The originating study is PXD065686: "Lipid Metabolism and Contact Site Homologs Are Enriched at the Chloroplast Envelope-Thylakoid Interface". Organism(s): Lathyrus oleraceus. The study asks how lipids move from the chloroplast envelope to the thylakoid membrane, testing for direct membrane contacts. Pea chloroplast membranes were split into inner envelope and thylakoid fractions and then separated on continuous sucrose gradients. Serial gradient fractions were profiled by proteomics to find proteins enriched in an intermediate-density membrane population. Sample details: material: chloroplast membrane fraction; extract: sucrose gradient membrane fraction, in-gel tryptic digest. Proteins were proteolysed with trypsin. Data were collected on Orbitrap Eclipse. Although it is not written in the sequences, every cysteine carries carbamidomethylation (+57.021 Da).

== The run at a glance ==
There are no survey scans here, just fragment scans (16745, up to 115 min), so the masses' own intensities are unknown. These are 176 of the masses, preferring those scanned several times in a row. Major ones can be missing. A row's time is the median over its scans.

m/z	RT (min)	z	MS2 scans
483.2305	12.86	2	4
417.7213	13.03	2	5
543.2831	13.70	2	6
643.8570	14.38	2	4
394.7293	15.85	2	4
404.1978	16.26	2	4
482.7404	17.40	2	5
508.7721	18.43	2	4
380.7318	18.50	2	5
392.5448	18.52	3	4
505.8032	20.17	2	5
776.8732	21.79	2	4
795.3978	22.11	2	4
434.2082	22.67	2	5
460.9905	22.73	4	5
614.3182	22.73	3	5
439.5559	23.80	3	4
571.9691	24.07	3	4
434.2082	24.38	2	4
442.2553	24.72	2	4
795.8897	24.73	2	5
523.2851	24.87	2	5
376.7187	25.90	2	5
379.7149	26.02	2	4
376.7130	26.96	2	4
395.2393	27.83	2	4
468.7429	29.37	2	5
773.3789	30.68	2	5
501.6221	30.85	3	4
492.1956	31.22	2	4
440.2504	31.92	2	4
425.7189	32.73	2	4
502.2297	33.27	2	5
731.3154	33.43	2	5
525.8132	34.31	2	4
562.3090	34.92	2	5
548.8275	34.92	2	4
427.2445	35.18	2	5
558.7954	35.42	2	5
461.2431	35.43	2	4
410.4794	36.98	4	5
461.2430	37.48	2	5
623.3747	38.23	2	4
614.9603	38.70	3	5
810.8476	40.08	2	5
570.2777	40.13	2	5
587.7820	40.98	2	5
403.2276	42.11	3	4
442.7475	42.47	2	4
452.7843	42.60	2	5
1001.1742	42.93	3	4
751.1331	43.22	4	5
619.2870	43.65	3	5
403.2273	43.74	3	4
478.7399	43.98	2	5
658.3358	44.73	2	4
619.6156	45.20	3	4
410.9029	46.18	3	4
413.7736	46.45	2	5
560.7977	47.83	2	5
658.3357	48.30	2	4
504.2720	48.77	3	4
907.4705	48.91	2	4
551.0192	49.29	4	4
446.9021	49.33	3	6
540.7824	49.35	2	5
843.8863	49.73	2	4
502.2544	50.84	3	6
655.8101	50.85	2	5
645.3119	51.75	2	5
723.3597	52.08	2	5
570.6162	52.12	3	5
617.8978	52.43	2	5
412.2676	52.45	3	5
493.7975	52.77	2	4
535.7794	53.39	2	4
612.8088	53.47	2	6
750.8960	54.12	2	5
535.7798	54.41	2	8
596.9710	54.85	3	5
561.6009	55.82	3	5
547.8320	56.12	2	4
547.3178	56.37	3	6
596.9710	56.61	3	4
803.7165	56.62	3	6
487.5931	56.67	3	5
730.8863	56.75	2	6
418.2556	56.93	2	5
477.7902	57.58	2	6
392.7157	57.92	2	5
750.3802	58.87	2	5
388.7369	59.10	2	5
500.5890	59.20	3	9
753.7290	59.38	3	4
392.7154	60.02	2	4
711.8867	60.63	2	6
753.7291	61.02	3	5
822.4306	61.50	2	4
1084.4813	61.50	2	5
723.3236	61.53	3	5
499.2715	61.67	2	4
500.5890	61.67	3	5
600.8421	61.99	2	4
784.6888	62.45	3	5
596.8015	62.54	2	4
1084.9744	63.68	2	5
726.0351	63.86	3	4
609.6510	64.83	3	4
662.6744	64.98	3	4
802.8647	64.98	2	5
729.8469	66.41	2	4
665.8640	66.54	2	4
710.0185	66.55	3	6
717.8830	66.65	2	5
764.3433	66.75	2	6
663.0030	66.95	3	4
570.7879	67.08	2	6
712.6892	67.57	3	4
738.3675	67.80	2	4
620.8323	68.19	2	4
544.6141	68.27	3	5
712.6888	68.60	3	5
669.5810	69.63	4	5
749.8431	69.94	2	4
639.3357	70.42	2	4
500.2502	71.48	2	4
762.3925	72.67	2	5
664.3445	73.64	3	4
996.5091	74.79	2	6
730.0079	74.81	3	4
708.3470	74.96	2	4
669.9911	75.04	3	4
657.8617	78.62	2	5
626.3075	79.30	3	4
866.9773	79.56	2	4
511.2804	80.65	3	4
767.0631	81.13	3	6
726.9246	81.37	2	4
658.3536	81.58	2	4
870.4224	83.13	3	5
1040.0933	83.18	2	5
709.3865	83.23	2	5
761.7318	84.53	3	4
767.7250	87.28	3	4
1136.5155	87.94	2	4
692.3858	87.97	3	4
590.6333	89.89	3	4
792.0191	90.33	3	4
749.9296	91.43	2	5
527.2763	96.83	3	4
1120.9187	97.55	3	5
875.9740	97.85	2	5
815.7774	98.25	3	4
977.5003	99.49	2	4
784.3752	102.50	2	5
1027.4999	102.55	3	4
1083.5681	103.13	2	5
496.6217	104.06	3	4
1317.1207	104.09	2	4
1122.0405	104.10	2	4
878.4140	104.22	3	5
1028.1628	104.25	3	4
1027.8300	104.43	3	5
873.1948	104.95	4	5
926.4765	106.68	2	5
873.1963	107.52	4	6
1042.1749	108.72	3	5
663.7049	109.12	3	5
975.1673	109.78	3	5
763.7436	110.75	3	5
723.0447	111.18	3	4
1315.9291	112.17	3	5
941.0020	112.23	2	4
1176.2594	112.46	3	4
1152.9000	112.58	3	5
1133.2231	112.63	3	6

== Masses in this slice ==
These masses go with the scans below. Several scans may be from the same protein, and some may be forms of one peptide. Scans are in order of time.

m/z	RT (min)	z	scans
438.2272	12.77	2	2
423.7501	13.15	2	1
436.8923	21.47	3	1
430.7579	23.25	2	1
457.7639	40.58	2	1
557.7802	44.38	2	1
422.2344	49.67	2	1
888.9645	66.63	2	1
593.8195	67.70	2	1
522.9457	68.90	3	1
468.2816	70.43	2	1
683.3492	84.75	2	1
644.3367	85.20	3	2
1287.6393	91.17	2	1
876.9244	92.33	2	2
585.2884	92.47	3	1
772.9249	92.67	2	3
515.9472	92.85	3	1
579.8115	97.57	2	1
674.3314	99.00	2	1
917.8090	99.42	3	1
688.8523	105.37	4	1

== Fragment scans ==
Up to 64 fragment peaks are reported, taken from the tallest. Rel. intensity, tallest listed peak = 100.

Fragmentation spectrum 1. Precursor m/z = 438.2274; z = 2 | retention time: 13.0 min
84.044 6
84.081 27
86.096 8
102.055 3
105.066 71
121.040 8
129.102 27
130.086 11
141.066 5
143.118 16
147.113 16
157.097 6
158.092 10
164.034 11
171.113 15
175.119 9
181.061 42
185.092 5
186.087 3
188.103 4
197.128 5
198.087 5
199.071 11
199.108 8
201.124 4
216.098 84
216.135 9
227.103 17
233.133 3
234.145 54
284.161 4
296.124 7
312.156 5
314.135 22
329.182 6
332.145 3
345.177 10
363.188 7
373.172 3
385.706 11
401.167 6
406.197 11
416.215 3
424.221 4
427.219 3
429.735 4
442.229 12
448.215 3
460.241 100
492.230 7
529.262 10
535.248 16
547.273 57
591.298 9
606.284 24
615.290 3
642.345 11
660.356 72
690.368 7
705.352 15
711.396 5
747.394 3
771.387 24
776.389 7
Putative IDs:
  SQLSPESK - 0.99
Source protein: Rhodanese-like domain-containing protein 9 (KIW84_032379, A0A9D5AYL7)
Assigned peaks:
84.044 6 imm E-H2O
84.081 27 imm K-NH3
86.096 8 imm L/I
102.055 3 imm E
105.066 71 unassigned
121.040 8 unassigned
129.102 27 y1-H2O
130.086 11 y1-NH3
141.066 5 unassigned
143.118 16 unassigned
147.113 16 y1
157.097 6 SP-CO internal
158.092 10 unassigned
164.034 11 unassigned
171.113 15 unassigned
175.119 9 unassigned
181.061 42 unassigned
185.092 5 SP internal
186.087 3 unassigned
188.103 4 a2
197.128 5 unassigned
198.087 5 b2-H2O
199.071 11 b2-NH3
199.108 8 PE-CO internal
201.124 4 LS internal
216.098 84 b2
216.135 9 y2-H2O
227.103 17 PE internal
233.133 3 unassigned
234.145 54 y2
284.161 4 unassigned
296.124 7 SPE-H2O internal
312.156 5 b3-NH3
314.135 22 SPE internal
329.182 6 b3
332.145 3 unassigned
345.177 10 y3-H2O
363.188 7 y3
373.172 3 unassigned
385.706 11 y7-H2O++
401.167 6 SPES internal
406.197 11 unassigned
416.215 3 b4
424.221 4 unassigned
427.219 3 LSPE internal
429.735 4 unassigned
442.229 12 y4-H2O
448.215 3 unassigned
460.241 100 y4
492.230 7 unassigned
529.262 10 y5-H2O
535.248 16 unassigned
547.273 57 y5
591.298 9 unassigned
606.284 24 unassigned
615.290 3 unassigned
642.345 11 y6-H2O
660.356 72 y6
690.368 7 unassigned
705.352 15 unassigned
711.396 5 unassigned
747.394 3 unassigned
771.387 24 y7-NH3
776.389 7 unassigned

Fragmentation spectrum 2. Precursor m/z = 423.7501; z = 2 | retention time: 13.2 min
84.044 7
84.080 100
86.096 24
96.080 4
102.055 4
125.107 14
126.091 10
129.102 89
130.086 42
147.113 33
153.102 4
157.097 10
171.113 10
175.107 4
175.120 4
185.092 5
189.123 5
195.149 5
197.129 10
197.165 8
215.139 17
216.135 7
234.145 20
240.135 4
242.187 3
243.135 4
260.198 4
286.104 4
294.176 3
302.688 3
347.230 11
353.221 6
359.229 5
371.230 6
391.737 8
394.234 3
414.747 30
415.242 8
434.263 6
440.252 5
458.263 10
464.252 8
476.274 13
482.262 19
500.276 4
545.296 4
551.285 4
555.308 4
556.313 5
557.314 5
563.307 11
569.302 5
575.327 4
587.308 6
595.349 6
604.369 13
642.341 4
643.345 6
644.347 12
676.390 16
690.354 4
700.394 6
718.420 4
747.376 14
Putative IDs:
  ELKEISK - 0.90
Assigned peaks:
84.044 7 imm E-H2O
84.080 100 imm K-NH3
86.096 24 imm L/I
96.080 4 unassigned
102.055 4 a1
125.107 14 unassigned
126.091 10 unassigned
129.102 89 y1-H2O
130.086 42 y1-NH3
147.113 33 y1
153.102 4 unassigned
157.097 10 unassigned
171.113 10 unassigned
175.107 4 unassigned
175.120 4 unassigned
185.092 5 unassigned
189.123 5 unassigned
195.149 5 unassigned
197.129 10 unassigned
197.165 8 unassigned
215.139 17 a2
216.135 7 y2-H2O
234.145 20 y2
240.135 4 unassigned
242.187 3 LK internal
243.135 4 b2
260.198 4 unassigned
286.104 4 unassigned
294.176 3 y5-NH3++
302.688 3 y5++
347.230 11 y3
353.221 6 b3-H2O
359.229 5 y6++
371.230 6 b3
391.737 8 unassigned
394.234 3 unassigned
414.747 30 precursor-H2O++
415.242 8 precursor-NH3++
434.263 6 unassigned
440.252 5 unassigned
458.263 10 y4-H2O
464.252 8 unassigned
476.274 13 y4
482.262 19 b4-H2O
500.276 4 b4
545.296 4 unassigned
551.285 4 unassigned
555.308 4 unassigned
556.313 5 unassigned
557.314 5 unassigned
563.307 11 unassigned
569.302 5 unassigned
575.327 4 unassigned
587.308 6 unassigned
595.349 6 b5-H2O
604.369 13 y5
642.341 4 unassigned
643.345 6 unassigned
644.347 12 unassigned
676.390 16 unassigned
690.354 4 unassigned
700.394 6 b6
718.420 4 unassigned
747.376 14 unassigned

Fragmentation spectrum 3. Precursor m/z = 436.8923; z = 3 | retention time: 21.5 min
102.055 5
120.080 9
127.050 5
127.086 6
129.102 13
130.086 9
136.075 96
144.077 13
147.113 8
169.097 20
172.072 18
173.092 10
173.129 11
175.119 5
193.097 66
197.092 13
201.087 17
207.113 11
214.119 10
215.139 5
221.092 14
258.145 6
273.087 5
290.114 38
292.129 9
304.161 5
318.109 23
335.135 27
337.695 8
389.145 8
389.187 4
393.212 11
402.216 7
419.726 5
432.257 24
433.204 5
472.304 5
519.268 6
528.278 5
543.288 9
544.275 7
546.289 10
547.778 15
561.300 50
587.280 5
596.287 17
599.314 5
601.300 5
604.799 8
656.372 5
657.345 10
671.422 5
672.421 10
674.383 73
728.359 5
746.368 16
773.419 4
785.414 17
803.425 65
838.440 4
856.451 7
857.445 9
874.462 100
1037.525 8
Putative IDs: no confident match
Part of the spectrum fits: VNGYAEIEREK/3 at m/z 436.56, with y1 (147.113), b2 (214.119), y3 (432.257), y4 (561.300), y5 (674.383), y6 (803.425), y7 (874.462), y8 (1037.525)

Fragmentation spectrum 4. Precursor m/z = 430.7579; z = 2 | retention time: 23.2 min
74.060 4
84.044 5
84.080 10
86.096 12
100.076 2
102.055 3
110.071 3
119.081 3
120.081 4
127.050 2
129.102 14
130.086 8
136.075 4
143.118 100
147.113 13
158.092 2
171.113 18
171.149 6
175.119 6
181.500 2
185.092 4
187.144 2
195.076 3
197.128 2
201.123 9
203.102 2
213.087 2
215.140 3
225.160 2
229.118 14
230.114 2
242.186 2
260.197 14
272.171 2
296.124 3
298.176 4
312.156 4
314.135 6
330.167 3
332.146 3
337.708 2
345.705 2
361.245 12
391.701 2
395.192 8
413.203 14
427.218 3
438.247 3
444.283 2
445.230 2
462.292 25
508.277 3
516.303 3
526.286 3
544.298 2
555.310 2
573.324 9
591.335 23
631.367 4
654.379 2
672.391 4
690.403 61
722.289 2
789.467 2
Putative IDs:
  AVVETTLK - 0.99
Source protein: ARC6 IMS domain-containing protein (KIW84_060142, A0A9D4W021)
Assigned peaks:
74.060 4 imm T
84.044 5 imm E-H2O
84.080 10 imm K-NH3
86.096 12 imm L/I
100.076 2 unassigned
102.055 3 imm E
110.071 3 unassigned
119.081 3 unassigned
120.081 4 unassigned
127.050 2 unassigned
129.102 14 y1-H2O
130.086 8 y1-NH3
136.075 4 unassigned
143.118 100 a2
147.113 13 y1
158.092 2 unassigned
171.113 18 b2
171.149 6 unassigned
175.119 6 unassigned
181.500 2 unassigned
185.092 4 TT-H2O internal
187.144 2 TL-CO internal
195.076 3 unassigned
197.128 2 TL-H2O internal
201.123 9 VE-CO internal
203.102 2 TT internal
213.087 2 unassigned
215.140 3 TL internal
225.160 2 unassigned
229.118 14 VE internal
230.114 2 unassigned
242.186 2 a3
260.197 14 y2
272.171 2 unassigned
296.124 3 unassigned
298.176 4 unassigned
312.156 4 VET-H2O internal
314.135 6 ETT-H2O internal
330.167 3 VET internal
332.146 3 ETT internal
337.708 2 unassigned
345.705 2 y6++
361.245 12 y3
391.701 2 unassigned
395.192 8 unassigned
413.203 14 unassigned
427.218 3 unassigned
438.247 3 unassigned
444.283 2 y4-H2O
445.230 2 ETTL internal
462.292 25 y4
508.277 3 unassigned
516.303 3 unassigned
526.286 3 unassigned
544.298 2 unassigned
555.310 2 unassigned
573.324 9 y5-H2O
591.335 23 y5
631.367 4 unassigned
654.379 2 unassigned
672.391 4 y6-H2O
690.403 61 y6
722.289 2 unassigned
789.467 2 y7

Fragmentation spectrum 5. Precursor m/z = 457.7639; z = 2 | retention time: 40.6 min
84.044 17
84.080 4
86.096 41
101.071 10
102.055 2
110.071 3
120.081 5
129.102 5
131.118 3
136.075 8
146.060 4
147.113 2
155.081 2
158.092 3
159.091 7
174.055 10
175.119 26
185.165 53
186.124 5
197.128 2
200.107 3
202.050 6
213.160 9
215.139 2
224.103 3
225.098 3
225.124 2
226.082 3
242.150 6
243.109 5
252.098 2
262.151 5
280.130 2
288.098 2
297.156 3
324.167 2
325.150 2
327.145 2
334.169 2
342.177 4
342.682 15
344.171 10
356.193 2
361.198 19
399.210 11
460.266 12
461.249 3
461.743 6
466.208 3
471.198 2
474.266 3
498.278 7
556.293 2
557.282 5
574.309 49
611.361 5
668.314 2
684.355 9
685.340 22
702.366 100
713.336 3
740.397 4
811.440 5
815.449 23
Putative IDs:
  VLQNVWR - 0.99
Source protein: Transmembrane protein (KIW84_034511, A0A9D5B194)
Assigned peaks:
84.044 17 imm Q-NH3
84.080 4 unassigned
86.096 41 imm L/I
101.071 10 imm Q
102.055 2 unassigned
110.071 3 unassigned
120.081 5 unassigned
129.102 5 unassigned
131.118 3 unassigned
136.075 8 unassigned
146.060 4 unassigned
147.113 2 unassigned
155.081 2 unassigned
158.092 3 y1-NH3
159.091 7 imm W
174.055 10 unassigned
175.119 26 y1
185.165 53 a2
186.124 5 unassigned
197.128 2 unassigned
200.107 3 unassigned
202.050 6 unassigned
213.160 9 b2
215.139 2 unassigned
224.103 3 unassigned
225.098 3 unassigned
225.124 2 unassigned
226.082 3 unassigned
242.150 6 LQ internal
243.109 5 QN internal
252.098 2 unassigned
262.151 5 unassigned
280.130 2 unassigned
288.098 2 unassigned
297.156 3 unassigned
324.167 2 unassigned
325.150 2 unassigned
327.145 2 unassigned
334.169 2 unassigned
342.177 4 QNV internal
342.682 15 unassigned
344.171 10 y2-NH3
356.193 2 LQN internal
361.198 19 y2
399.210 11 unassigned
460.266 12 y3
461.249 3 unassigned
461.743 6 unassigned
466.208 3 unassigned
471.198 2 unassigned
474.266 3 unassigned
498.278 7 unassigned
556.293 2 unassigned
557.282 5 y4-NH3
574.309 49 y4
611.361 5 unassigned
668.314 2 unassigned
684.355 9 unassigned
685.340 22 y5-NH3
702.366 100 y5
713.336 3 unassigned
740.397 4 unassigned
811.440 5 unassigned
815.449 23 y6

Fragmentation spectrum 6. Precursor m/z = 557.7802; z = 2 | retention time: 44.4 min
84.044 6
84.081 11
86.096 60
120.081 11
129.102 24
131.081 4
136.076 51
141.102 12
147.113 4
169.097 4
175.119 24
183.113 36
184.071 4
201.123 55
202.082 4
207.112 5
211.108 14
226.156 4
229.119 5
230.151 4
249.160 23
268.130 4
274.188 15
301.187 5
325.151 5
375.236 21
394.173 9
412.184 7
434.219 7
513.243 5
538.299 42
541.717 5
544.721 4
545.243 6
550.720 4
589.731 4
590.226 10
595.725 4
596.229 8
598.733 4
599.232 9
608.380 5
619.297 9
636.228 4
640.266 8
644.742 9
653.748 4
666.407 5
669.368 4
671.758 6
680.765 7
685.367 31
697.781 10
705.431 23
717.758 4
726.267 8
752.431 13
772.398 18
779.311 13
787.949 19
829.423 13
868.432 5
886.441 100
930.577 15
Putative IDs:
  EVGGSFYTVR - 0.99
Source protein: DNA-binding protein PD2 (O04697)
Assigned peaks:
84.044 6 imm E-H2O
84.081 11 unassigned
86.096 60 unassigned
120.081 11 imm F
129.102 24 unassigned
131.081 4 unassigned
136.076 51 imm Y
141.102 12 unassigned
147.113 4 unassigned
169.097 4 unassigned
175.119 24 y1
183.113 36 unassigned
184.071 4 GGS-H2O internal
201.123 55 a2
202.082 4 GGS internal
207.112 5 unassigned
211.108 14 b2-H2O
226.156 4 unassigned
229.119 5 b2
230.151 4 unassigned
249.160 23 unassigned
268.130 4 b3-H2O
274.188 15 y2
301.187 5 unassigned
325.151 5 b4-H2O
375.236 21 y3
394.173 9 unassigned
412.184 7 b5-H2O
434.219 7 unassigned
513.243 5 unassigned
538.299 42 y4
541.717 5 unassigned
544.721 4 unassigned
545.243 6 unassigned
550.720 4 unassigned
589.731 4 unassigned
590.226 10 unassigned
595.725 4 unassigned
596.229 8 unassigned
598.733 4 unassigned
599.232 9 unassigned
608.380 5 unassigned
619.297 9 unassigned
636.228 4 unassigned
640.266 8 unassigned
644.742 9 unassigned
653.748 4 unassigned
666.407 5 unassigned
669.368 4 unassigned
671.758 6 unassigned
680.765 7 unassigned
685.367 31 y5
697.781 10 unassigned
705.431 23 unassigned
717.758 4 unassigned
726.267 8 unassigned
752.431 13 unassigned
772.398 18 y6
779.311 13 unassigned
787.949 19 unassigned
829.423 13 y7
868.432 5 y8-H2O
886.441 100 y8
930.577 15 unassigned

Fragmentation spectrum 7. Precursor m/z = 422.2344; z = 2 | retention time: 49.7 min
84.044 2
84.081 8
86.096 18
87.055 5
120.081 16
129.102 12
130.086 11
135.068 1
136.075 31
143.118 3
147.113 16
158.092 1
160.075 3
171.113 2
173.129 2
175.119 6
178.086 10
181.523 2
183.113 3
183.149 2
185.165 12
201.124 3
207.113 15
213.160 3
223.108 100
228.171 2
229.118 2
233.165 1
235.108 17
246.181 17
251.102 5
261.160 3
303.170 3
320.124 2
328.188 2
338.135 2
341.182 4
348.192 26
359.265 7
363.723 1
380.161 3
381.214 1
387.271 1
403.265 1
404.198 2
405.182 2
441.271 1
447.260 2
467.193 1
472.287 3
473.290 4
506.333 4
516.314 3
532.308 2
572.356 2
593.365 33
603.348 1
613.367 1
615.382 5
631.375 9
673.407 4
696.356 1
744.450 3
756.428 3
Putative IDs:
  SYSFLVK - 0.99
Source protein: monogalactosyldiacylglycerol synthase (KIW84_060695, A0A9D4W2X5)
Assigned peaks:
84.044 2 unassigned
84.081 8 imm K-NH3
86.096 18 imm L/I
87.055 5 unassigned
120.081 16 imm F
129.102 12 y1-H2O
130.086 11 y1-NH3
135.068 1 unassigned
136.075 31 imm Y
143.118 3 unassigned
147.113 16 y1
158.092 1 unassigned
160.075 3 unassigned
171.113 2 unassigned
173.129 2 unassigned
175.119 6 unassigned
178.086 10 unassigned
181.523 2 unassigned
183.113 3 unassigned
183.149 2 unassigned
185.165 12 LV-CO internal
201.124 3 unassigned
207.113 15 SF-CO internal
213.160 3 LV internal
223.108 100 a2
228.171 2 y2-H2O
229.118 2 unassigned
233.165 1 FL-CO internal
235.108 17 SF internal
246.181 17 y2
251.102 5 b2
261.160 3 FL internal
303.170 3 unassigned
320.124 2 b3-H2O
328.188 2 unassigned
338.135 2 b3
341.182 4 unassigned
348.192 26 SFL internal
359.265 7 y3
363.723 1 unassigned
380.161 3 unassigned
381.214 1 unassigned
387.271 1 unassigned
403.265 1 unassigned
404.198 2 unassigned
405.182 2 unassigned
441.271 1 unassigned
447.260 2 SFLV internal
467.193 1 b4-H2O
472.287 3 unassigned
473.290 4 unassigned
506.333 4 y4
516.314 3 unassigned
532.308 2 unassigned
572.356 2 unassigned
593.365 33 y5
603.348 1 unassigned
613.367 1 unassigned
615.382 5 unassigned
631.375 9 unassigned
673.407 4 unassigned
696.356 1 unassigned
744.450 3 unassigned
756.428 3 y6

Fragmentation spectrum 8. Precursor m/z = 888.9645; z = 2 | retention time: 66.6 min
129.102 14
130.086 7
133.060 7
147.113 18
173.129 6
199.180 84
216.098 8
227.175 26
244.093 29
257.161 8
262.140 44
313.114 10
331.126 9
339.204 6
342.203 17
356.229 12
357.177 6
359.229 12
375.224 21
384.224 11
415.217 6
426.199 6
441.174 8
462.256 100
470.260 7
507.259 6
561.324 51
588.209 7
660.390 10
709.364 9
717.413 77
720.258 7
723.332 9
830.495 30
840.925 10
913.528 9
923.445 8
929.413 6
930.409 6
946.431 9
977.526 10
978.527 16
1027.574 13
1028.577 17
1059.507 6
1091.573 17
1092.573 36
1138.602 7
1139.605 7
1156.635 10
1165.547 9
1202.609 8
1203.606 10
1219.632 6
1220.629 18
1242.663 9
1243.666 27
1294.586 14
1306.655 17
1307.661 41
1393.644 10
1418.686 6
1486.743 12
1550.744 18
Putative IDs: no peptide assigned

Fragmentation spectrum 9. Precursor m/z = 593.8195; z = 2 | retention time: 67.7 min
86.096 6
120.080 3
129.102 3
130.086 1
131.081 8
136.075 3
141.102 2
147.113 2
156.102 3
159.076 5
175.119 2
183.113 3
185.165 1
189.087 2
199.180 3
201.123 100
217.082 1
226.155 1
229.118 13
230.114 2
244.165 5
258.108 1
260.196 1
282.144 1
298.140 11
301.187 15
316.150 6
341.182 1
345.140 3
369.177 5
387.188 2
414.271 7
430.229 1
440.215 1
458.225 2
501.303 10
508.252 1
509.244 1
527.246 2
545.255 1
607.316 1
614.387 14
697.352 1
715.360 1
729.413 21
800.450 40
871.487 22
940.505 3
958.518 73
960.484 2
Putative IDs:
  DISAADLSLGPK - 0.99
Source protein: Glutathione S-transferase dhar3 (KIW84_053562, A0A9D4WTA4)
Assigned peaks:
86.096 6 imm L/I
120.080 3 unassigned
129.102 3 y1-H2O
130.086 1 y1-NH3
131.081 8 SA-CO internal
136.075 3 unassigned
141.102 2 unassigned
147.113 2 y1
156.102 3 unassigned
159.076 5 SA internal
175.119 2 unassigned
183.113 3 unassigned
185.165 1 unassigned
189.087 2 unassigned
199.180 3 unassigned
201.123 100 a2
217.082 1 unassigned
226.155 1 y2-H2O
229.118 13 b2
230.114 2 SAA internal
244.165 5 y2
258.108 1 AAD internal
260.196 1 unassigned
282.144 1 unassigned
298.140 11 b3-H2O
301.187 15 y3
316.150 6 b3
341.182 1 unassigned
345.140 3 SAAD internal
369.177 5 b4-H2O
387.188 2 b4
414.271 7 y4
430.229 1 a5
440.215 1 b5-H2O
458.225 2 b5
501.303 10 y5
508.252 1 unassigned
509.244 1 unassigned
527.246 2 unassigned
545.255 1 unassigned
607.316 1 unassigned
614.387 14 y6
697.352 1 unassigned
715.360 1 unassigned
729.413 21 y7
800.450 40 y8
871.487 22 y9
940.505 3 y10-H2O
958.518 73 y10
960.484 2 unassigned

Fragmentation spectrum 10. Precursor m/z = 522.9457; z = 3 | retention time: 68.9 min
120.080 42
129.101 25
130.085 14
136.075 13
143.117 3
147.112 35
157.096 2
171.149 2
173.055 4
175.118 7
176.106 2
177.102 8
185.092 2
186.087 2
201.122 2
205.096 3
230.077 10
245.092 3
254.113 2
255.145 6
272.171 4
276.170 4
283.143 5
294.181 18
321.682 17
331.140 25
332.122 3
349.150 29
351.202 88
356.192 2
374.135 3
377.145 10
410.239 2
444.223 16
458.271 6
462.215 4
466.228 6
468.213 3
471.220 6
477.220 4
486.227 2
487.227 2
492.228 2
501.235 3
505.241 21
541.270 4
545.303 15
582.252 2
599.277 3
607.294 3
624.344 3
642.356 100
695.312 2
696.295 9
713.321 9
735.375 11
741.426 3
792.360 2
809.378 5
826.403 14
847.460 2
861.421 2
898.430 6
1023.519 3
Putative IDs:
  DGINAGANLVPSSVPR - 0.99
Source protein: Transmembrane protein (KIW84_034511, A0A9D5B194)
Assigned peaks:
120.080 42 unassigned
129.101 25 unassigned
130.085 14 unassigned
136.075 13 unassigned
143.117 3 unassigned
147.112 35 unassigned
157.096 2 unassigned
171.149 2 unassigned
173.055 4 b2
175.118 7 y1
176.106 2 unassigned
177.102 8 unassigned
185.092 2 unassigned
186.087 2 unassigned
201.122 2 unassigned
205.096 3 unassigned
230.077 10 unassigned
245.092 3 unassigned
254.113 2 unassigned
255.145 6 y2-NH3
272.171 4 y2
276.170 4 unassigned
283.143 5 unassigned
294.181 18 unassigned
321.682 17 y6++
331.140 25 unassigned
332.122 3 unassigned
349.150 29 unassigned
351.202 88 unassigned
356.192 2 GINA internal
374.135 3 unassigned
377.145 10 unassigned
410.239 2 unassigned
444.223 16 unassigned
458.271 6 y4
462.215 4 unassigned
466.228 6 unassigned
468.213 3 unassigned
471.220 6 b5
477.220 4 unassigned
486.227 2 unassigned
487.227 2 unassigned
492.228 2 unassigned
501.235 3 unassigned
505.241 21 unassigned
541.270 4 unassigned
545.303 15 y5
582.252 2 b7-NH3
599.277 3 b7
607.294 3 unassigned
624.344 3 y6-H2O
642.356 100 y6
695.312 2 b8-H2O
696.295 9 b8-NH3
713.321 9 b8
735.375 11 unassigned
741.426 3 y7
792.360 2 unassigned
809.378 5 b9-NH3
826.403 14 b9
847.460 2 unassigned
861.421 2 unassigned
898.430 6 unassigned
1023.519 3 unassigned

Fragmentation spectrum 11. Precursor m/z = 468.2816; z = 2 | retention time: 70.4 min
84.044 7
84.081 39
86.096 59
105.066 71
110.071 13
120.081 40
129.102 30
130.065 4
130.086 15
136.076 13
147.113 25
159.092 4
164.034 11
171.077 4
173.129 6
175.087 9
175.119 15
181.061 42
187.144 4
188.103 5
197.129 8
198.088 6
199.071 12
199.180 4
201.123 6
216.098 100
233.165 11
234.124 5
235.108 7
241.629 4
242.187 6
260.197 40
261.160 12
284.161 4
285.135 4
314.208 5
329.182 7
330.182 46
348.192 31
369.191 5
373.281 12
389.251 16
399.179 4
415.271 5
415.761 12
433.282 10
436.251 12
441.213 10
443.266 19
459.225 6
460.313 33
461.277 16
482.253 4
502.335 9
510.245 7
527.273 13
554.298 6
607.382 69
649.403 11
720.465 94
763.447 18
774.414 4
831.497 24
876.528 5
Putative IDs:
  SQIFSILK - 0.99
Source protein: Methyltransferase type 11 domain-containing protein (KIW84_023476, A0A9D5BC24)
Assigned peaks:
84.044 7 imm Q-NH3
84.081 39 imm K-NH3
86.096 59 imm L/I
105.066 71 unassigned
110.071 13 unassigned
120.081 40 imm F
129.102 30 y1-H2O
130.065 4 unassigned
130.086 15 y1-NH3
136.076 13 unassigned
147.113 25 y1
159.092 4 unassigned
164.034 11 unassigned
171.077 4 unassigned
173.129 6 SI-CO internal
175.087 9 unassigned
175.119 15 unassigned
181.061 42 unassigned
187.144 4 unassigned
188.103 5 a2
197.129 8 unassigned
198.088 6 b2-H2O
199.071 12 b2-NH3
199.180 4 unassigned
201.123 6 SI internal
216.098 100 b2
233.165 11 IF-CO internal
234.124 5 unassigned
235.108 7 FS internal
241.629 4 unassigned
242.187 6 y2-H2O
260.197 40 y2
261.160 12 IF internal
284.161 4 unassigned
285.135 4 unassigned
314.208 5 SIL internal
329.182 7 b3
330.182 46 IFS-H2O internal
348.192 31 IFS internal
369.191 5 unassigned
373.281 12 y3
389.251 16 unassigned
399.179 4 unassigned
415.271 5 unassigned
415.761 12 y7-H2O++
433.282 10 unassigned
436.251 12 unassigned
441.213 10 unassigned
443.266 19 unassigned
459.225 6 b4-NH3
460.313 33 y4
461.277 16 IFSI internal
482.253 4 unassigned
502.335 9 unassigned
510.245 7 unassigned
527.273 13 unassigned
554.298 6 unassigned
607.382 69 y5
649.403 11 unassigned
720.465 94 y6
763.447 18 unassigned
774.414 4 unassigned
831.497 24 y7-NH3
876.528 5 unassigned

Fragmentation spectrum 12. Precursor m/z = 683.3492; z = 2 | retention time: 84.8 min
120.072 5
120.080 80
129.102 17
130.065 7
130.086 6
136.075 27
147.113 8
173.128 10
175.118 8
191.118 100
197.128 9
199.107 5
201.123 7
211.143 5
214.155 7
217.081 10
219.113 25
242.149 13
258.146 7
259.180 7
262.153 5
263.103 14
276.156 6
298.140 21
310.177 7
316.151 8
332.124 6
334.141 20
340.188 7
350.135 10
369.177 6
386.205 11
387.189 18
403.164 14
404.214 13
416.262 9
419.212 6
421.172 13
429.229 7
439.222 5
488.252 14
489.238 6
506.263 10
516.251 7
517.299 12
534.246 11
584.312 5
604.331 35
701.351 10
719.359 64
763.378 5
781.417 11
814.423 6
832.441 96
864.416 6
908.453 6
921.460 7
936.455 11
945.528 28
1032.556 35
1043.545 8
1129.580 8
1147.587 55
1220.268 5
Putative IDs:
  AFDSLLDSLQEK - 0.99
Source protein: Transaldolase (KIW84_036279, A0A9D5B6T3)
Assigned peaks:
120.072 5 unassigned
120.080 80 imm F
129.102 17 y1-H2O
130.065 7 unassigned
130.086 6 y1-NH3
136.075 27 unassigned
147.113 8 y1
173.128 10 SL-CO internal
175.118 8 unassigned
191.118 100 a2
197.128 9 unassigned
199.107 5 unassigned
201.123 7 SL internal
211.143 5 unassigned
214.155 7 LQ-CO internal
217.081 10 unassigned
219.113 25 b2
242.149 13 LQ internal
258.146 7 y2-H2O
259.180 7 unassigned
262.153 5 unassigned
263.103 14 FD internal
276.156 6 y2
298.140 21 DSL-H2O internal
310.177 7 unassigned
316.151 8 DSL internal
332.124 6 FDS-H2O internal
334.141 20 b3
340.188 7 unassigned
350.135 10 FDS internal
369.177 6 unassigned
386.205 11 y3-H2O
387.189 18 y3-NH3
403.164 14 b4-H2O
404.214 13 y3
416.262 9 unassigned
419.212 6 unassigned
421.172 13 b4
429.229 7 unassigned
439.222 5 unassigned
488.252 14 unassigned
489.238 6 unassigned
506.263 10 unassigned
516.251 7 b5-H2O
517.299 12 y4
534.246 11 unassigned
584.312 5 unassigned
604.331 35 y5
701.351 10 y6-H2O
719.359 64 y6
763.378 5 unassigned
781.417 11 unassigned
814.423 6 unassigned
832.441 96 y7
864.416 6 unassigned
908.453 6 unassigned
921.460 7 unassigned
936.455 11 unassigned
945.528 28 y8
1032.556 35 y9
1043.545 8 unassigned
1129.580 8 y10-H2O
1147.587 55 y10
1220.268 5 unassigned

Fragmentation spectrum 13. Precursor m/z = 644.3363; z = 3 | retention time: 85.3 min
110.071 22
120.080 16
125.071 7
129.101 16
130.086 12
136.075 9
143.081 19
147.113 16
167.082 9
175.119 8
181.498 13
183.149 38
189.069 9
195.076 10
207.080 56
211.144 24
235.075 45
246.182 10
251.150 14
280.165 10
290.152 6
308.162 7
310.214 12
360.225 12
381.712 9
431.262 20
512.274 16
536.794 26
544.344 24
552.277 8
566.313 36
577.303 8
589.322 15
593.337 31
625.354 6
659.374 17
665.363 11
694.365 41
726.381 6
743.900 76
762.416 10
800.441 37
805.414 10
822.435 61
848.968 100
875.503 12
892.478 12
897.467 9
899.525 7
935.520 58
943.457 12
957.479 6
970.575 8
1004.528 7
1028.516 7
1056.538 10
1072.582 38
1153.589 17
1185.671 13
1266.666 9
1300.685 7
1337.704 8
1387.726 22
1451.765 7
Putative IDs:
  M[Oxidation]SPLVSDLHLYDIANVK - 0.99
Source protein: malate dehydrogenase (nemdh, O81609)
Assigned peaks:
110.071 22 imm H
120.080 16 unassigned
125.071 7 unassigned
129.101 16 y1-H2O
130.086 12 y1-NH3
136.075 9 imm Y
143.081 19 unassigned
147.113 16 y1
167.082 9 unassigned
175.119 8 unassigned
181.498 13 unassigned
183.149 38 PL-CO internal
189.069 9 unassigned
195.076 10 unassigned
207.080 56 a2
211.144 24 PL internal
235.075 45 b2
246.182 10 y2
251.150 14 LH internal
280.165 10 unassigned
290.152 6 unassigned
308.162 7 unassigned
310.214 12 PLV internal
360.225 12 y3
381.712 9 unassigned
431.262 20 y4
512.274 16 PLVSD internal
536.794 26 y9++
544.344 24 y5
552.277 8 unassigned
566.313 36 y15+++
577.303 8 unassigned
589.322 15 unassigned
593.337 31 y10++
625.354 6 PLVSDL internal
659.374 17 y6
665.363 11 unassigned
694.365 41 y12++
726.381 6 unassigned
743.900 76 y13++
762.416 10 unassigned
800.441 37 y14++
805.414 10 y7-NH3
822.435 61 y7
848.968 100 y15++
875.503 12 unassigned
892.478 12 y16++
897.467 9 unassigned
899.525 7 unassigned
935.520 58 y8
943.457 12 unassigned
957.479 6 unassigned
970.575 8 unassigned
1004.528 7 unassigned
1028.516 7 unassigned
1056.538 10 unassigned
1072.582 38 y9
1153.589 17 unassigned
1185.671 13 y10
1266.666 9 unassigned
1300.685 7 y11
1337.704 8 unassigned
1387.726 22 y12
1451.765 7 unassigned

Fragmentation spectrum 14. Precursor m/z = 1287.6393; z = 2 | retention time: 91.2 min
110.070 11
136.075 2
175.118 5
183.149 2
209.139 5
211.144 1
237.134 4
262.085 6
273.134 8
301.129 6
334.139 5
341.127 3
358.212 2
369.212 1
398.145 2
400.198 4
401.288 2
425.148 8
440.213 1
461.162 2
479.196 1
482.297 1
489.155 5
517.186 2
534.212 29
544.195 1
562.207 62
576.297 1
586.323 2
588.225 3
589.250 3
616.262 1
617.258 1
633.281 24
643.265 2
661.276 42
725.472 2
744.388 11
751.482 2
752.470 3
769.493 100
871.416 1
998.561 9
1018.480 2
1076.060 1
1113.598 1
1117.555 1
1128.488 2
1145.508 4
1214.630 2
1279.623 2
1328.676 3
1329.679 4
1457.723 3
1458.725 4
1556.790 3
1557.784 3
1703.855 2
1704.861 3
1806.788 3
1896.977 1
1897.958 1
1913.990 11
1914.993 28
Putative IDs:
  TCYHVPLFVENTDNDPGTILLR - 0.99
Source protein: Rhodanese-like domain-containing protein 9 (KIW84_032379, A0A9D5AYL7)
Assigned peaks:
110.070 11 imm H
136.075 2 imm Y
175.118 5 y1
183.149 2 PL-CO internal
209.139 5 HV-CO internal
211.144 1 PL internal
237.134 4 HV internal
262.085 6 b2
273.134 8 YH-CO internal
301.129 6 YH internal
334.139 5 unassigned
341.127 3 unassigned
358.212 2 PLF internal
369.212 1 PGTI internal
398.145 2 unassigned
400.198 4 YHV internal
401.288 2 y3
425.148 8 b3
440.213 1 unassigned
461.162 2 CYH internal
479.196 1 unassigned
482.297 1 PGTIL internal
489.155 5 unassigned
517.186 2 unassigned
534.212 29 a4
544.195 1 b4-H2O
562.207 62 b4
576.297 1 unassigned
586.323 2 PLFVE internal
588.225 3 unassigned
589.250 3 unassigned
616.262 1 unassigned
617.258 1 unassigned
633.281 24 a5
643.265 2 b5-H2O
661.276 42 b5
725.472 2 unassigned
744.388 11 unassigned
751.482 2 y7-H2O
752.470 3 y7-NH3
769.493 100 y7
871.416 1 b7
998.561 9 y9
1018.480 2 b8
1076.060 1 unassigned
1113.598 1 y10
1117.555 1 b9
1128.488 2 unassigned
1145.508 4 unassigned
1214.630 2 y11
1279.623 2 unassigned
1328.676 3 y12
1329.679 4 y12 M+1
1457.723 3 y13
1458.725 4 y13 M+1
1556.790 3 y14
1557.784 3 y14 M+1
1703.855 2 y15
1704.861 3 y15 M+1
1806.788 3 unassigned
1896.977 1 y17-NH3
1897.958 1 unassigned
1913.990 11 y17
1914.993 28 unassigned

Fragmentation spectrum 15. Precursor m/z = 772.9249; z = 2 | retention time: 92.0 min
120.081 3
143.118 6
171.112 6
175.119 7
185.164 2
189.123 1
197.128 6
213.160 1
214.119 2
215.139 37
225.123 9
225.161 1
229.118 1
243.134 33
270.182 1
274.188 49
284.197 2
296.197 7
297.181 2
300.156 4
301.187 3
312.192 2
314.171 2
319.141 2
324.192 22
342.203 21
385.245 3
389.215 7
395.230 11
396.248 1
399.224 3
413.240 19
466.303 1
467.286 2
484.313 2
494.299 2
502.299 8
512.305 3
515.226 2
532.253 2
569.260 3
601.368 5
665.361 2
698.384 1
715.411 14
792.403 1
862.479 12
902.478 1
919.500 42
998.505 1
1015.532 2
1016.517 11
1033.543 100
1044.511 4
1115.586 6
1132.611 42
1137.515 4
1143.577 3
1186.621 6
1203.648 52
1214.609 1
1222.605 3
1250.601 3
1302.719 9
Putative IDs:
  ELVAVNGFNVLDVR - 0.99
Source protein: Rhodanese-like domain-containing protein 9 (KIW84_032379, A0A9D5AYL7)
Assigned peaks:
120.081 3 imm F
143.118 6 VA-CO internal
171.112 6 VA internal
175.119 7 y1
185.164 2 LV-CO internal
189.123 1 unassigned
197.128 6 unassigned
213.160 1 LV internal
214.119 2 VN internal
215.139 37 a2
225.123 9 b2-H2O
225.161 1 unassigned
229.118 1 LD internal
243.134 33 b2
270.182 1 VAV internal
274.188 49 y2
284.197 2 LVA internal
296.197 7 unassigned
297.181 2 unassigned
300.156 4 unassigned
301.187 3 unassigned
312.192 2 unassigned
314.171 2 unassigned
319.141 2 NGF internal
324.192 22 b3-H2O
342.203 21 b3
385.245 3 a4
389.215 7 y3
395.230 11 b4-H2O
396.248 1 unassigned
399.224 3 unassigned
413.240 19 b4
466.303 1 unassigned
467.286 2 unassigned
484.313 2 a5
494.299 2 b5-H2O
502.299 8 y4
512.305 3 b5
515.226 2 unassigned
532.253 2 unassigned
569.260 3 unassigned
601.368 5 y5
665.361 2 b7-H2O
698.384 1 y6-NH3
715.411 14 y6
792.403 1 unassigned
862.479 12 y7
902.478 1 y8-NH3
919.500 42 y8
998.505 1 unassigned
1015.532 2 y9-H2O
1016.517 11 y9-NH3
1033.543 100 y9
1044.511 4 unassigned
1115.586 6 y10-NH3
1132.611 42 y10
1137.515 4 unassigned
1143.577 3 unassigned
1186.621 6 y11-NH3
1203.648 52 y11
1214.609 1 unassigned
1222.605 3 unassigned
1250.601 3 unassigned
1302.719 9 y12

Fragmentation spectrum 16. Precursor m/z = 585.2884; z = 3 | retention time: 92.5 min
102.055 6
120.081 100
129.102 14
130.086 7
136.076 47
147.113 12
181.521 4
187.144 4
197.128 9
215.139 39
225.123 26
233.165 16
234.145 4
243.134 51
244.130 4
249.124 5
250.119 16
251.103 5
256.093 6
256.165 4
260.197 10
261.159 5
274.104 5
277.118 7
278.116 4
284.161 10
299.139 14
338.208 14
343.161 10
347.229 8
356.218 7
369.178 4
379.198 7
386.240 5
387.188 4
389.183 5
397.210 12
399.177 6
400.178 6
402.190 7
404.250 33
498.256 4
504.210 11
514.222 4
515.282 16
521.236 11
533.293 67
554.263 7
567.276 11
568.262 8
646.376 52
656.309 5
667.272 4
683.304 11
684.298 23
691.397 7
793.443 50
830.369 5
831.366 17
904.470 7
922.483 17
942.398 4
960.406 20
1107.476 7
Putative IDs:
  NYKDYFEFIEGSLK via the M+1 peak - 0.99
Source protein: Uncharacterized protein (KIW84_065769, A0A9D4WI43)
Assigned peaks:
102.055 6 imm E
120.081 100 imm F
129.102 14 y1-H2O
130.086 7 y1-NH3
136.076 47 imm Y
147.113 12 y1
181.521 4 unassigned
187.144 4 unassigned
197.128 9 unassigned
215.139 39 IE-CO internal
225.123 26 IE-H2O internal
233.165 16 FI-CO internal
234.145 4 unassigned
243.134 51 IE internal
244.130 4 KD internal
249.124 5 FE-CO internal
250.119 16 a2
251.103 5 unassigned
256.093 6 EGS-H2O internal
256.165 4 unassigned
260.197 10 y2
261.159 5 FI internal
274.104 5 EGS internal
277.118 7 FE internal
278.116 4 b2
284.161 10 unassigned
299.139 14 unassigned
338.208 14 unassigned
343.161 10 unassigned
347.229 8 y3
356.218 7 unassigned
369.178 4 unassigned
379.198 7 unassigned
386.240 5 y4-H2O
387.188 4 IEGS internal
389.183 5 b3-NH3
397.210 12 unassigned
399.177 6 unassigned
400.178 6 unassigned
402.190 7 unassigned
404.250 33 y4
498.256 4 unassigned
504.210 11 b4-NH3
514.222 4 unassigned
515.282 16 y5-H2O
521.236 11 b4
533.293 67 y5
554.263 7 KDYF internal
567.276 11 unassigned
568.262 8 unassigned
646.376 52 y6
656.309 5 unassigned
667.272 4 b5-NH3
683.304 11 unassigned
684.298 23 b5
691.397 7 unassigned
793.443 50 y7
830.369 5 unassigned
831.366 17 b6
904.470 7 y8-H2O
922.483 17 y8
942.398 4 b7-H2O
960.406 20 b7
1107.476 7 b8

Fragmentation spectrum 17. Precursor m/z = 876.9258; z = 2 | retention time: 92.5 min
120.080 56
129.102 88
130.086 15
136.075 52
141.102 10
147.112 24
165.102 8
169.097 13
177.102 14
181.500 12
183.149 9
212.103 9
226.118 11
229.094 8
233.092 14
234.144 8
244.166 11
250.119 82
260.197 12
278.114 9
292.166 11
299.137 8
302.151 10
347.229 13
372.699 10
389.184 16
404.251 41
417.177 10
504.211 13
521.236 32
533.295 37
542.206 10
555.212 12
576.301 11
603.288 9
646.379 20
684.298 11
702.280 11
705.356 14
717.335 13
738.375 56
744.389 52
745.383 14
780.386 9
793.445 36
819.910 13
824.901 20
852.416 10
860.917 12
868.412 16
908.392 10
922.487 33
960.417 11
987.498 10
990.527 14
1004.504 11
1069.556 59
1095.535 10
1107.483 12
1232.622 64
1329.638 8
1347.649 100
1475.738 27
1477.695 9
Putative IDs:
  NYKDYFEFIEGSLK - 0.99
Source protein: Uncharacterized protein (KIW84_065769, A0A9D4WI43)
Assigned peaks:
120.080 56 imm F
129.102 88 y1-H2O
130.086 15 y1-NH3
136.075 52 imm Y
141.102 10 unassigned
147.112 24 y1
165.102 8 unassigned
169.097 13 unassigned
177.102 14 unassigned
181.500 12 unassigned
183.149 9 unassigned
212.103 9 unassigned
226.118 11 unassigned
229.094 8 unassigned
233.092 14 unassigned
234.144 8 unassigned
244.166 11 unassigned
250.119 82 a2
260.197 12 y2
278.114 9 b2
292.166 11 YK internal
299.137 8 unassigned
302.151 10 unassigned
347.229 13 y3
372.699 10 unassigned
389.184 16 b3-NH3
404.251 41 y4
417.177 10 unassigned
504.211 13 b4-NH3
521.236 32 b4
533.295 37 y5
542.206 10 unassigned
555.212 12 DYFE internal
576.301 11 unassigned
603.288 9 unassigned
646.379 20 y6
684.298 11 b5
702.280 11 unassigned
705.356 14 unassigned
717.335 13 unassigned
738.375 56 y12++
744.389 52 unassigned
745.383 14 unassigned
780.386 9 unassigned
793.445 36 y7
819.910 13 y13++
824.901 20 unassigned
852.416 10 unassigned
860.917 12 unassigned
868.412 16 precursor-NH3++
908.392 10 unassigned
922.487 33 y8
960.417 11 b7
987.498 10 unassigned
990.527 14 unassigned
1004.504 11 unassigned
1069.556 59 y9
1095.535 10 unassigned
1107.483 12 b8
1232.622 64 y10
1329.638 8 y11-H2O
1347.649 100 y11
1475.738 27 y12
1477.695 9 unassigned

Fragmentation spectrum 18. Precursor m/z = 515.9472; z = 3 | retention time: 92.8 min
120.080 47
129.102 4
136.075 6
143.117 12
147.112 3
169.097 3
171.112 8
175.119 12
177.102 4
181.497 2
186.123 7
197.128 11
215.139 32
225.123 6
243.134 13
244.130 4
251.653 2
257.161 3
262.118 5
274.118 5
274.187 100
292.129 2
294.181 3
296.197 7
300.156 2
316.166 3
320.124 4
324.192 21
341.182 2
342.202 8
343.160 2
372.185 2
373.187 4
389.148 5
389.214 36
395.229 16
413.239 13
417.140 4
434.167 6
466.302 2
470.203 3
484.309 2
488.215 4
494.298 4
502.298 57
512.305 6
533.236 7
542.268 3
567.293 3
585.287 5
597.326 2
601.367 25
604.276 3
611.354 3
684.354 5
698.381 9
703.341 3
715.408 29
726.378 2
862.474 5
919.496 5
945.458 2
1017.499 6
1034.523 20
Compared with scan 15, the neutral mass is about 0.98 Da heavier. The peaks in common include scan 15's y1, y2, y3, y4, y5, y6, y7 and y8. Shifted by that mass: scan 15's y9 to 1034.523.
Putative IDs:
  ELVAVN[Deamidated]GFNVLDVR - 0.99
Source protein: Rhodanese-like domain-containing protein 9 (KIW84_032379, A0A9D5AYL7)
Assigned peaks:
120.080 47 imm F
129.102 4 unassigned
136.075 6 unassigned
143.117 12 VA-CO internal
147.112 3 unassigned
169.097 3 unassigned
171.112 8 VA internal
175.119 12 y1
177.102 4 unassigned
181.497 2 unassigned
186.123 7 unassigned
197.128 11 unassigned
215.139 32 a2
225.123 6 b2-H2O
243.134 13 b2
244.130 4 unassigned
251.653 2 y4++
257.161 3 y2-NH3
262.118 5 FN internal
274.118 5 unassigned
274.187 100 y2
292.129 2 unassigned
294.181 3 unassigned
296.197 7 unassigned
300.156 2 unassigned
316.166 3 unassigned
320.124 4 N[Deamidated]GF internal
324.192 21 b3-H2O
341.182 2 unassigned
342.202 8 b3
343.160 2 AVN[Deamidated]G internal
372.185 2 y3-NH3
373.187 4 unassigned
389.148 5 unassigned
389.214 36 y3
395.229 16 b4-H2O
413.239 13 b4
417.140 4 unassigned
434.167 6 N[Deamidated]GFN internal
466.302 2 unassigned
470.203 3 unassigned
484.309 2 a5
488.215 4 unassigned
494.298 4 b5-H2O
502.298 57 y4
512.305 6 b5
533.236 7 unassigned
542.268 3 unassigned
567.293 3 unassigned
585.287 5 unassigned
597.326 2 unassigned
601.367 25 y5
604.276 3 unassigned
611.354 3 unassigned
684.354 5 b7
698.381 9 y6-NH3
703.341 3 unassigned
715.408 29 y6
726.378 2 unassigned
862.474 5 y7
919.496 5 y8
945.458 2 b9
1017.499 6 y9-NH3
1034.523 20 y9

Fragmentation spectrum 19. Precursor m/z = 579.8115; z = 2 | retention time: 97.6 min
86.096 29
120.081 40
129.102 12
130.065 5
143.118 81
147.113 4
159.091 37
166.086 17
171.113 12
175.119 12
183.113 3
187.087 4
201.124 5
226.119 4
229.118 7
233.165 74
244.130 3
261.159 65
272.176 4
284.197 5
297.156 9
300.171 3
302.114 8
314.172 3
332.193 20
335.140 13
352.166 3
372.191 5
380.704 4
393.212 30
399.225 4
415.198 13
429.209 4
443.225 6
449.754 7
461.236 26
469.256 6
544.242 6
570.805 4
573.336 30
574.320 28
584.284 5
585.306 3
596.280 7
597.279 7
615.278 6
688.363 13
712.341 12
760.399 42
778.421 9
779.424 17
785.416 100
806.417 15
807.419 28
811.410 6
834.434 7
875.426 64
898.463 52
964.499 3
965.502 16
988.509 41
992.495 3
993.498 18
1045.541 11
Putative IDs:
  GILDWLEANK - 0.99
Source protein: Uncharacterized protein (KIW84_065769, A0A9D4WI43)
Assigned peaks:
86.096 29 imm L/I
120.081 40 unassigned
129.102 12 y1-H2O
130.065 5 unassigned
143.118 81 a2
147.113 4 y1
159.091 37 imm W
166.086 17 unassigned
171.113 12 b2
175.119 12 unassigned
183.113 3 unassigned
187.087 4 unassigned
201.124 5 LD-CO internal
226.119 4 unassigned
229.118 7 LD internal
233.165 74 unassigned
244.130 3 y2-NH3
261.159 65 y2
272.176 4 WL-CO internal
284.197 5 b3
297.156 9 unassigned
300.171 3 WL internal
302.114 8 DW internal
314.172 3 LEA internal
332.193 20 y3
335.140 13 unassigned
352.166 3 unassigned
372.191 5 y6-NH3++
380.704 4 y6++
393.212 30 unassigned
399.225 4 b4
415.198 13 LDW internal
429.209 4 y7-H2O++
443.225 6 y4-H2O
449.754 7 unassigned
461.236 26 y4
469.256 6 unassigned
544.242 6 DWLE internal
570.805 4 precursor-H2O++
573.336 30 unassigned
574.320 28 y5
584.284 5 unassigned
585.306 3 b5
596.280 7 unassigned
597.279 7 unassigned
615.278 6 unassigned
688.363 13 unassigned
712.341 12 unassigned
760.399 42 y6
778.421 9 unassigned
779.424 17 unassigned
785.416 100 unassigned
806.417 15 unassigned
807.419 28 unassigned
811.410 6 unassigned
834.434 7 unassigned
875.426 64 y7
898.463 52 b8
964.499 3 unassigned
965.502 16 unassigned
988.509 41 y8
992.495 3 unassigned
993.498 18 unassigned
1045.541 11 unassigned
Probably co-isolated: LFSVQDFFR/2 at m/z 579.80, with y1 (175.119), y3 (469.256), y4 (584.284), y5 (712.341), y6 (811.410)

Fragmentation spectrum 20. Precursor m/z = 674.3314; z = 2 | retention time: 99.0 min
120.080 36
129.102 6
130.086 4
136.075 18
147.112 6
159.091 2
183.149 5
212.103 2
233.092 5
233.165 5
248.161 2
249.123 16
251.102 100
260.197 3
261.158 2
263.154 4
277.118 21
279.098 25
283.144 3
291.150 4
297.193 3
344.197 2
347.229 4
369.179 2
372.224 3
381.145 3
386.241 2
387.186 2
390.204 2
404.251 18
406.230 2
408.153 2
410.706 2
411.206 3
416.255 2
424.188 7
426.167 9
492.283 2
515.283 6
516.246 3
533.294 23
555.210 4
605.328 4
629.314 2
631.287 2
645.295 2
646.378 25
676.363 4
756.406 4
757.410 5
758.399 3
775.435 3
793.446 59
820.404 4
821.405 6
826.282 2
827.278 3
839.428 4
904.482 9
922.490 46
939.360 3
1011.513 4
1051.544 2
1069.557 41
Compared with scan 17, the neutral mass is about 405.19 Da lighter. Recurring here: that scan's y2, y3, y4, y5, y6, y7, y8 and y9.
Putative IDs:
  DYFEFIEGSLK - 0.90
Source protein: Uncharacterized protein (KIW84_065769, A0A9D4WI43)
Assigned peaks:
120.080 36 imm F
129.102 6 y1-H2O
130.086 4 y1-NH3
136.075 18 imm Y
147.112 6 y1
159.091 2 unassigned
183.149 5 unassigned
212.103 2 unassigned
233.092 5 unassigned
233.165 5 FI-CO internal
248.161 2 unassigned
249.123 16 FE-CO internal
251.102 100 a2
260.197 3 y2
261.158 2 FI internal
263.154 4 unassigned
277.118 21 FE internal
279.098 25 b2
283.144 3 unassigned
291.150 4 unassigned
297.193 3 unassigned
344.197 2 unassigned
347.229 4 y3
369.179 2 unassigned
372.224 3 unassigned
381.145 3 unassigned
386.241 2 y4-H2O
387.186 2 IEGS internal
390.204 2 EFI internal
404.251 18 y4
406.230 2 unassigned
408.153 2 b3-H2O
410.706 2 unassigned
411.206 3 unassigned
416.255 2 unassigned
424.188 7 FEF internal
426.167 9 b3
492.283 2 unassigned
515.283 6 y5-H2O
516.246 3 unassigned
533.294 23 y5
555.210 4 b4
605.328 4 unassigned
629.314 2 unassigned
631.287 2 unassigned
645.295 2 unassigned
646.378 25 y6
676.363 4 unassigned
756.406 4 unassigned
757.410 5 unassigned
758.399 3 unassigned
775.435 3 y7-H2O
793.446 59 y7
820.404 4 unassigned
821.405 6 unassigned
826.282 2 unassigned
827.278 3 unassigned
839.428 4 unassigned
904.482 9 y8-H2O
922.490 46 y8
939.360 3 unassigned
1011.513 4 unassigned
1051.544 2 y9-H2O
1069.557 41 y9

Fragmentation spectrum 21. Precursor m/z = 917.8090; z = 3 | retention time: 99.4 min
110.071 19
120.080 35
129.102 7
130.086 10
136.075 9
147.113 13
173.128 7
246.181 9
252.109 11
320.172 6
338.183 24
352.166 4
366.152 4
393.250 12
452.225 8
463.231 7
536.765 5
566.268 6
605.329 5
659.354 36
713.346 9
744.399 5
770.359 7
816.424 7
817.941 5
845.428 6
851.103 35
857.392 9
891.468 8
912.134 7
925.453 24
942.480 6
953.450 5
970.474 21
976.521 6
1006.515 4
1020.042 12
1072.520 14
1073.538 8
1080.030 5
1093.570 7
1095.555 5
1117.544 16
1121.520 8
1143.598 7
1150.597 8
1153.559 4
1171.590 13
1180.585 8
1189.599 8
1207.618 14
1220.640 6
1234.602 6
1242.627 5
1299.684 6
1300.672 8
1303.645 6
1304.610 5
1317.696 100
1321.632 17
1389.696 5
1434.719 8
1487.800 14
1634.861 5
Putative IDs:
  TVHNNFSGLFFGIPFTRPNPDFVK - 0.99
Source protein: Rhodanese-like domain-containing protein 9 (KIW84_032379, A0A9D5AYL7)
Assigned peaks:
110.071 19 imm H
120.080 35 imm F
129.102 7 y1-H2O
130.086 10 y1-NH3
136.075 9 unassigned
147.113 13 y1
173.128 7 a2
246.181 9 y2
252.109 11 HN internal
320.172 6 b3-H2O
338.183 24 b3
352.166 4 FFG internal
366.152 4 HNN internal
393.250 12 y3
452.225 8 b4
463.231 7 unassigned
536.765 5 unassigned
566.268 6 b5
605.329 5 y5
659.354 36 y11++
713.346 9 unassigned
744.399 5 y13++
770.359 7 unassigned
816.424 7 y7
817.941 5 y14++
845.428 6 unassigned
851.103 35 y22+++
857.392 9 b8
891.468 8 y15++
912.134 7 precursor-NH3+++
925.453 24 unassigned
942.480 6 a9
953.450 5 b9-NH3
970.474 21 b9
976.521 6 y17++
1006.515 4 unassigned
1020.042 12 y18++
1072.520 14 unassigned
1073.538 8 unassigned
1080.030 5 unassigned
1093.570 7 y19++
1095.555 5 unassigned
1117.544 16 b10
1121.520 8 unassigned
1143.598 7 unassigned
1150.597 8 y20++
1153.559 4 unassigned
1171.590 13 unassigned
1180.585 8 unassigned
1189.599 8 unassigned
1207.618 14 y21++
1220.640 6 y10
1234.602 6 unassigned
1242.627 5 unassigned
1299.684 6 y11-H2O
1300.672 8 y11-NH3
1303.645 6 unassigned
1304.610 5 b12-NH3
1317.696 100 y11
1321.632 17 b12
1389.696 5 unassigned
1434.719 8 b13
1487.800 14 y13
1634.861 5 y14

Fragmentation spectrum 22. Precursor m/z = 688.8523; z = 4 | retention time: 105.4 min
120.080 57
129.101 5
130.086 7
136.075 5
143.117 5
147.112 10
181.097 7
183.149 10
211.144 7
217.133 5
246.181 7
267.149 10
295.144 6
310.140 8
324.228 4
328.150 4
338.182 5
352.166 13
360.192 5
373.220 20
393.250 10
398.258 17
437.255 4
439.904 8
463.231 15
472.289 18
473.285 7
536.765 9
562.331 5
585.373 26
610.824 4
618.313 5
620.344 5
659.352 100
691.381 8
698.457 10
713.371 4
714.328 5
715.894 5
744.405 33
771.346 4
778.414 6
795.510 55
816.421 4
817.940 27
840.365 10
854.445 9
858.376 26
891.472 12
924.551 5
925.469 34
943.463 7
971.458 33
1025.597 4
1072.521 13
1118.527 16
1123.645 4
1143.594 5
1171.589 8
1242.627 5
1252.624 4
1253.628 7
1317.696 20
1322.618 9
Against scan 21, this peptide measures about 0.97 Da heavier. Recurring here: that scan's y2, y3, y7, y11, y11++, y13++, y14++ and y15++. Moved by the same mass: that scan's b8 to 858.376, b9 to 971.458, b10 to 1118.527, b12 to 1322.618.
Putative IDs:
  TVHNN[Deamidated]FSGLFFGIPFTRPNPDFVK - 0.50
  TVHN[Deamidated]NFSGLFFGIPFTRPNPDFVK - 0.45
Source protein: Rhodanese-like domain-containing protein 9 (KIW84_032379, A0A9D5AYL7)
Assigned peaks, assuming the first:
120.080 57 imm F
129.101 5 y1-H2O
130.086 7 y1-NH3
136.075 5 unassigned
143.117 5 unassigned
147.112 10 y1
181.097 7 unassigned
183.149 10 IP-CO internal
211.144 7 IP internal
217.133 5 unassigned
246.181 7 y2
267.149 10 FF-CO internal
295.144 6 FF internal
310.140 8 unassigned
324.228 4 unassigned
328.150 4 unassigned
338.182 5 b3
352.166 13 FFG internal
360.192 5 y6++
373.220 20 unassigned
393.250 10 y3
398.258 17 unassigned
437.255 4 unassigned
439.904 8 y11+++
463.231 15 unassigned
472.289 18 unassigned
473.285 7 unassigned
536.765 9 unassigned
562.331 5 unassigned
585.373 26 unassigned
610.824 4 y10++
618.313 5 unassigned
620.344 5 unassigned
659.352 100 y11++
691.381 8 unassigned
698.457 10 unassigned
713.371 4 PFTRPN internal
714.328 5 b6
715.894 5 y12++
744.405 33 y13++
771.346 4 unassigned
778.414 6 unassigned
795.510 55 unassigned
816.421 4 y7
817.940 27 y14++
840.365 10 b8-H2O
854.445 9 unassigned
858.376 26 b8
891.472 12 y15++
924.551 5 unassigned
925.469 34 unassigned
943.463 7 a9
971.458 33 b9
1025.597 4 unassigned
1072.521 13 unassigned
1118.527 16 b10
1123.645 4 unassigned
1143.594 5 unassigned
1171.589 8 unassigned
1242.627 5 unassigned
1252.624 4 unassigned
1253.628 7 unassigned
1317.696 20 y11
1322.618 9 b12

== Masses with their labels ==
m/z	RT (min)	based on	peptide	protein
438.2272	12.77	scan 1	SQLSPESK	Rhodanese-like domain-containing protein 9 (A0A9D5AYL7)
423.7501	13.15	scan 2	ELKEISK	-
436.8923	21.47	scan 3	unassigned	-
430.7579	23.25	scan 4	AVVETTLK	ARC6 IMS domain-containing protein (A0A9D4W021)
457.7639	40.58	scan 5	VLQNVWR	Transmembrane protein (A0A9D5B194)
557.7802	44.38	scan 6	EVGGSFYTVR	DNA-binding protein PD2 (O04697)
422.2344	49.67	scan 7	SYSFLVK	monogalactosyldiacylglycerol synthase (A0A9D4W2X5)
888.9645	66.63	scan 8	unassigned	-
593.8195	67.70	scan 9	DISAADLSLGPK	Glutathione S-transferase dhar3 (A0A9D4WTA4)
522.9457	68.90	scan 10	DGINAGANLVPSSVPR	Transmembrane protein (A0A9D5B194)
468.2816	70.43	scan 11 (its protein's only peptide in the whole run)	SQIFSILK	Methyltransferase type 11 domain-containing protein (A0A9D5BC24) (rests on one peptide)
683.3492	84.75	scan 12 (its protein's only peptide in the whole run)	AFDSLLDSLQEK	Transaldolase (A0A9D5B6T3) (rests on one peptide)
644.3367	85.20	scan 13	M[Oxidation]SPLVSDLHLYDIANVK	nemdh
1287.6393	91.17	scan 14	TCYHVPLFVENTDNDPGTILLR	Rhodanese-like domain-containing protein 9 (A0A9D5AYL7)
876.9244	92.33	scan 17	NYKDYFEFIEGSLK	Uncharacterized protein (A0A9D4WI43)
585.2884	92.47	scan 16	NYKDYFEFIEGSLK via the M+1 peak	Uncharacterized protein (A0A9D4WI43)
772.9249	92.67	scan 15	ELVAVNGFNVLDVR	Rhodanese-like domain-containing protein 9 (A0A9D5AYL7)
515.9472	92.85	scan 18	ELVAVN[Deamidated]GFNVLDVR	Rhodanese-like domain-containing protein 9 (A0A9D5AYL7)
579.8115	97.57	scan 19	GILDWLEANK	Uncharacterized protein (A0A9D4WI43)
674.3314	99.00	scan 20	DYFEFIEGSLK	Uncharacterized protein (A0A9D4WI43)
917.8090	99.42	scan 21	TVHNNFSGLFFGIPFTRPNPDFVK	Rhodanese-like domain-containing protein 9 (A0A9D5AYL7)
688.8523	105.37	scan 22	TVHNN[Deamidated]FSGLFFGIPFTRPNPDFVK (site uncertain)	Rhodanese-like domain-containing protein 9 (A0A9D5AYL7)

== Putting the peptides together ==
- Scans 1, 14, 15, 18, 21 and 22: 4 peptides of Rhodanese-like domain-containing protein 9 (KIW84_032379, A0A9D5AYL7). These scans cover residues 57-70, 82-127 and 131-138 of its 234 residues.
- Scans 5 and 10: 2 peptides of Transmembrane protein (KIW84_034511, A0A9D5B194). These scans cover residues 74-80 and 84-99 of its 176 residues.
- Scans 16, 17, 19 and 20: 3 peptides of Uncharacterized protein (KIW84_065769, A0A9D4WI43). These scans cover residues 94-107 and 119-128 of its 128 residues.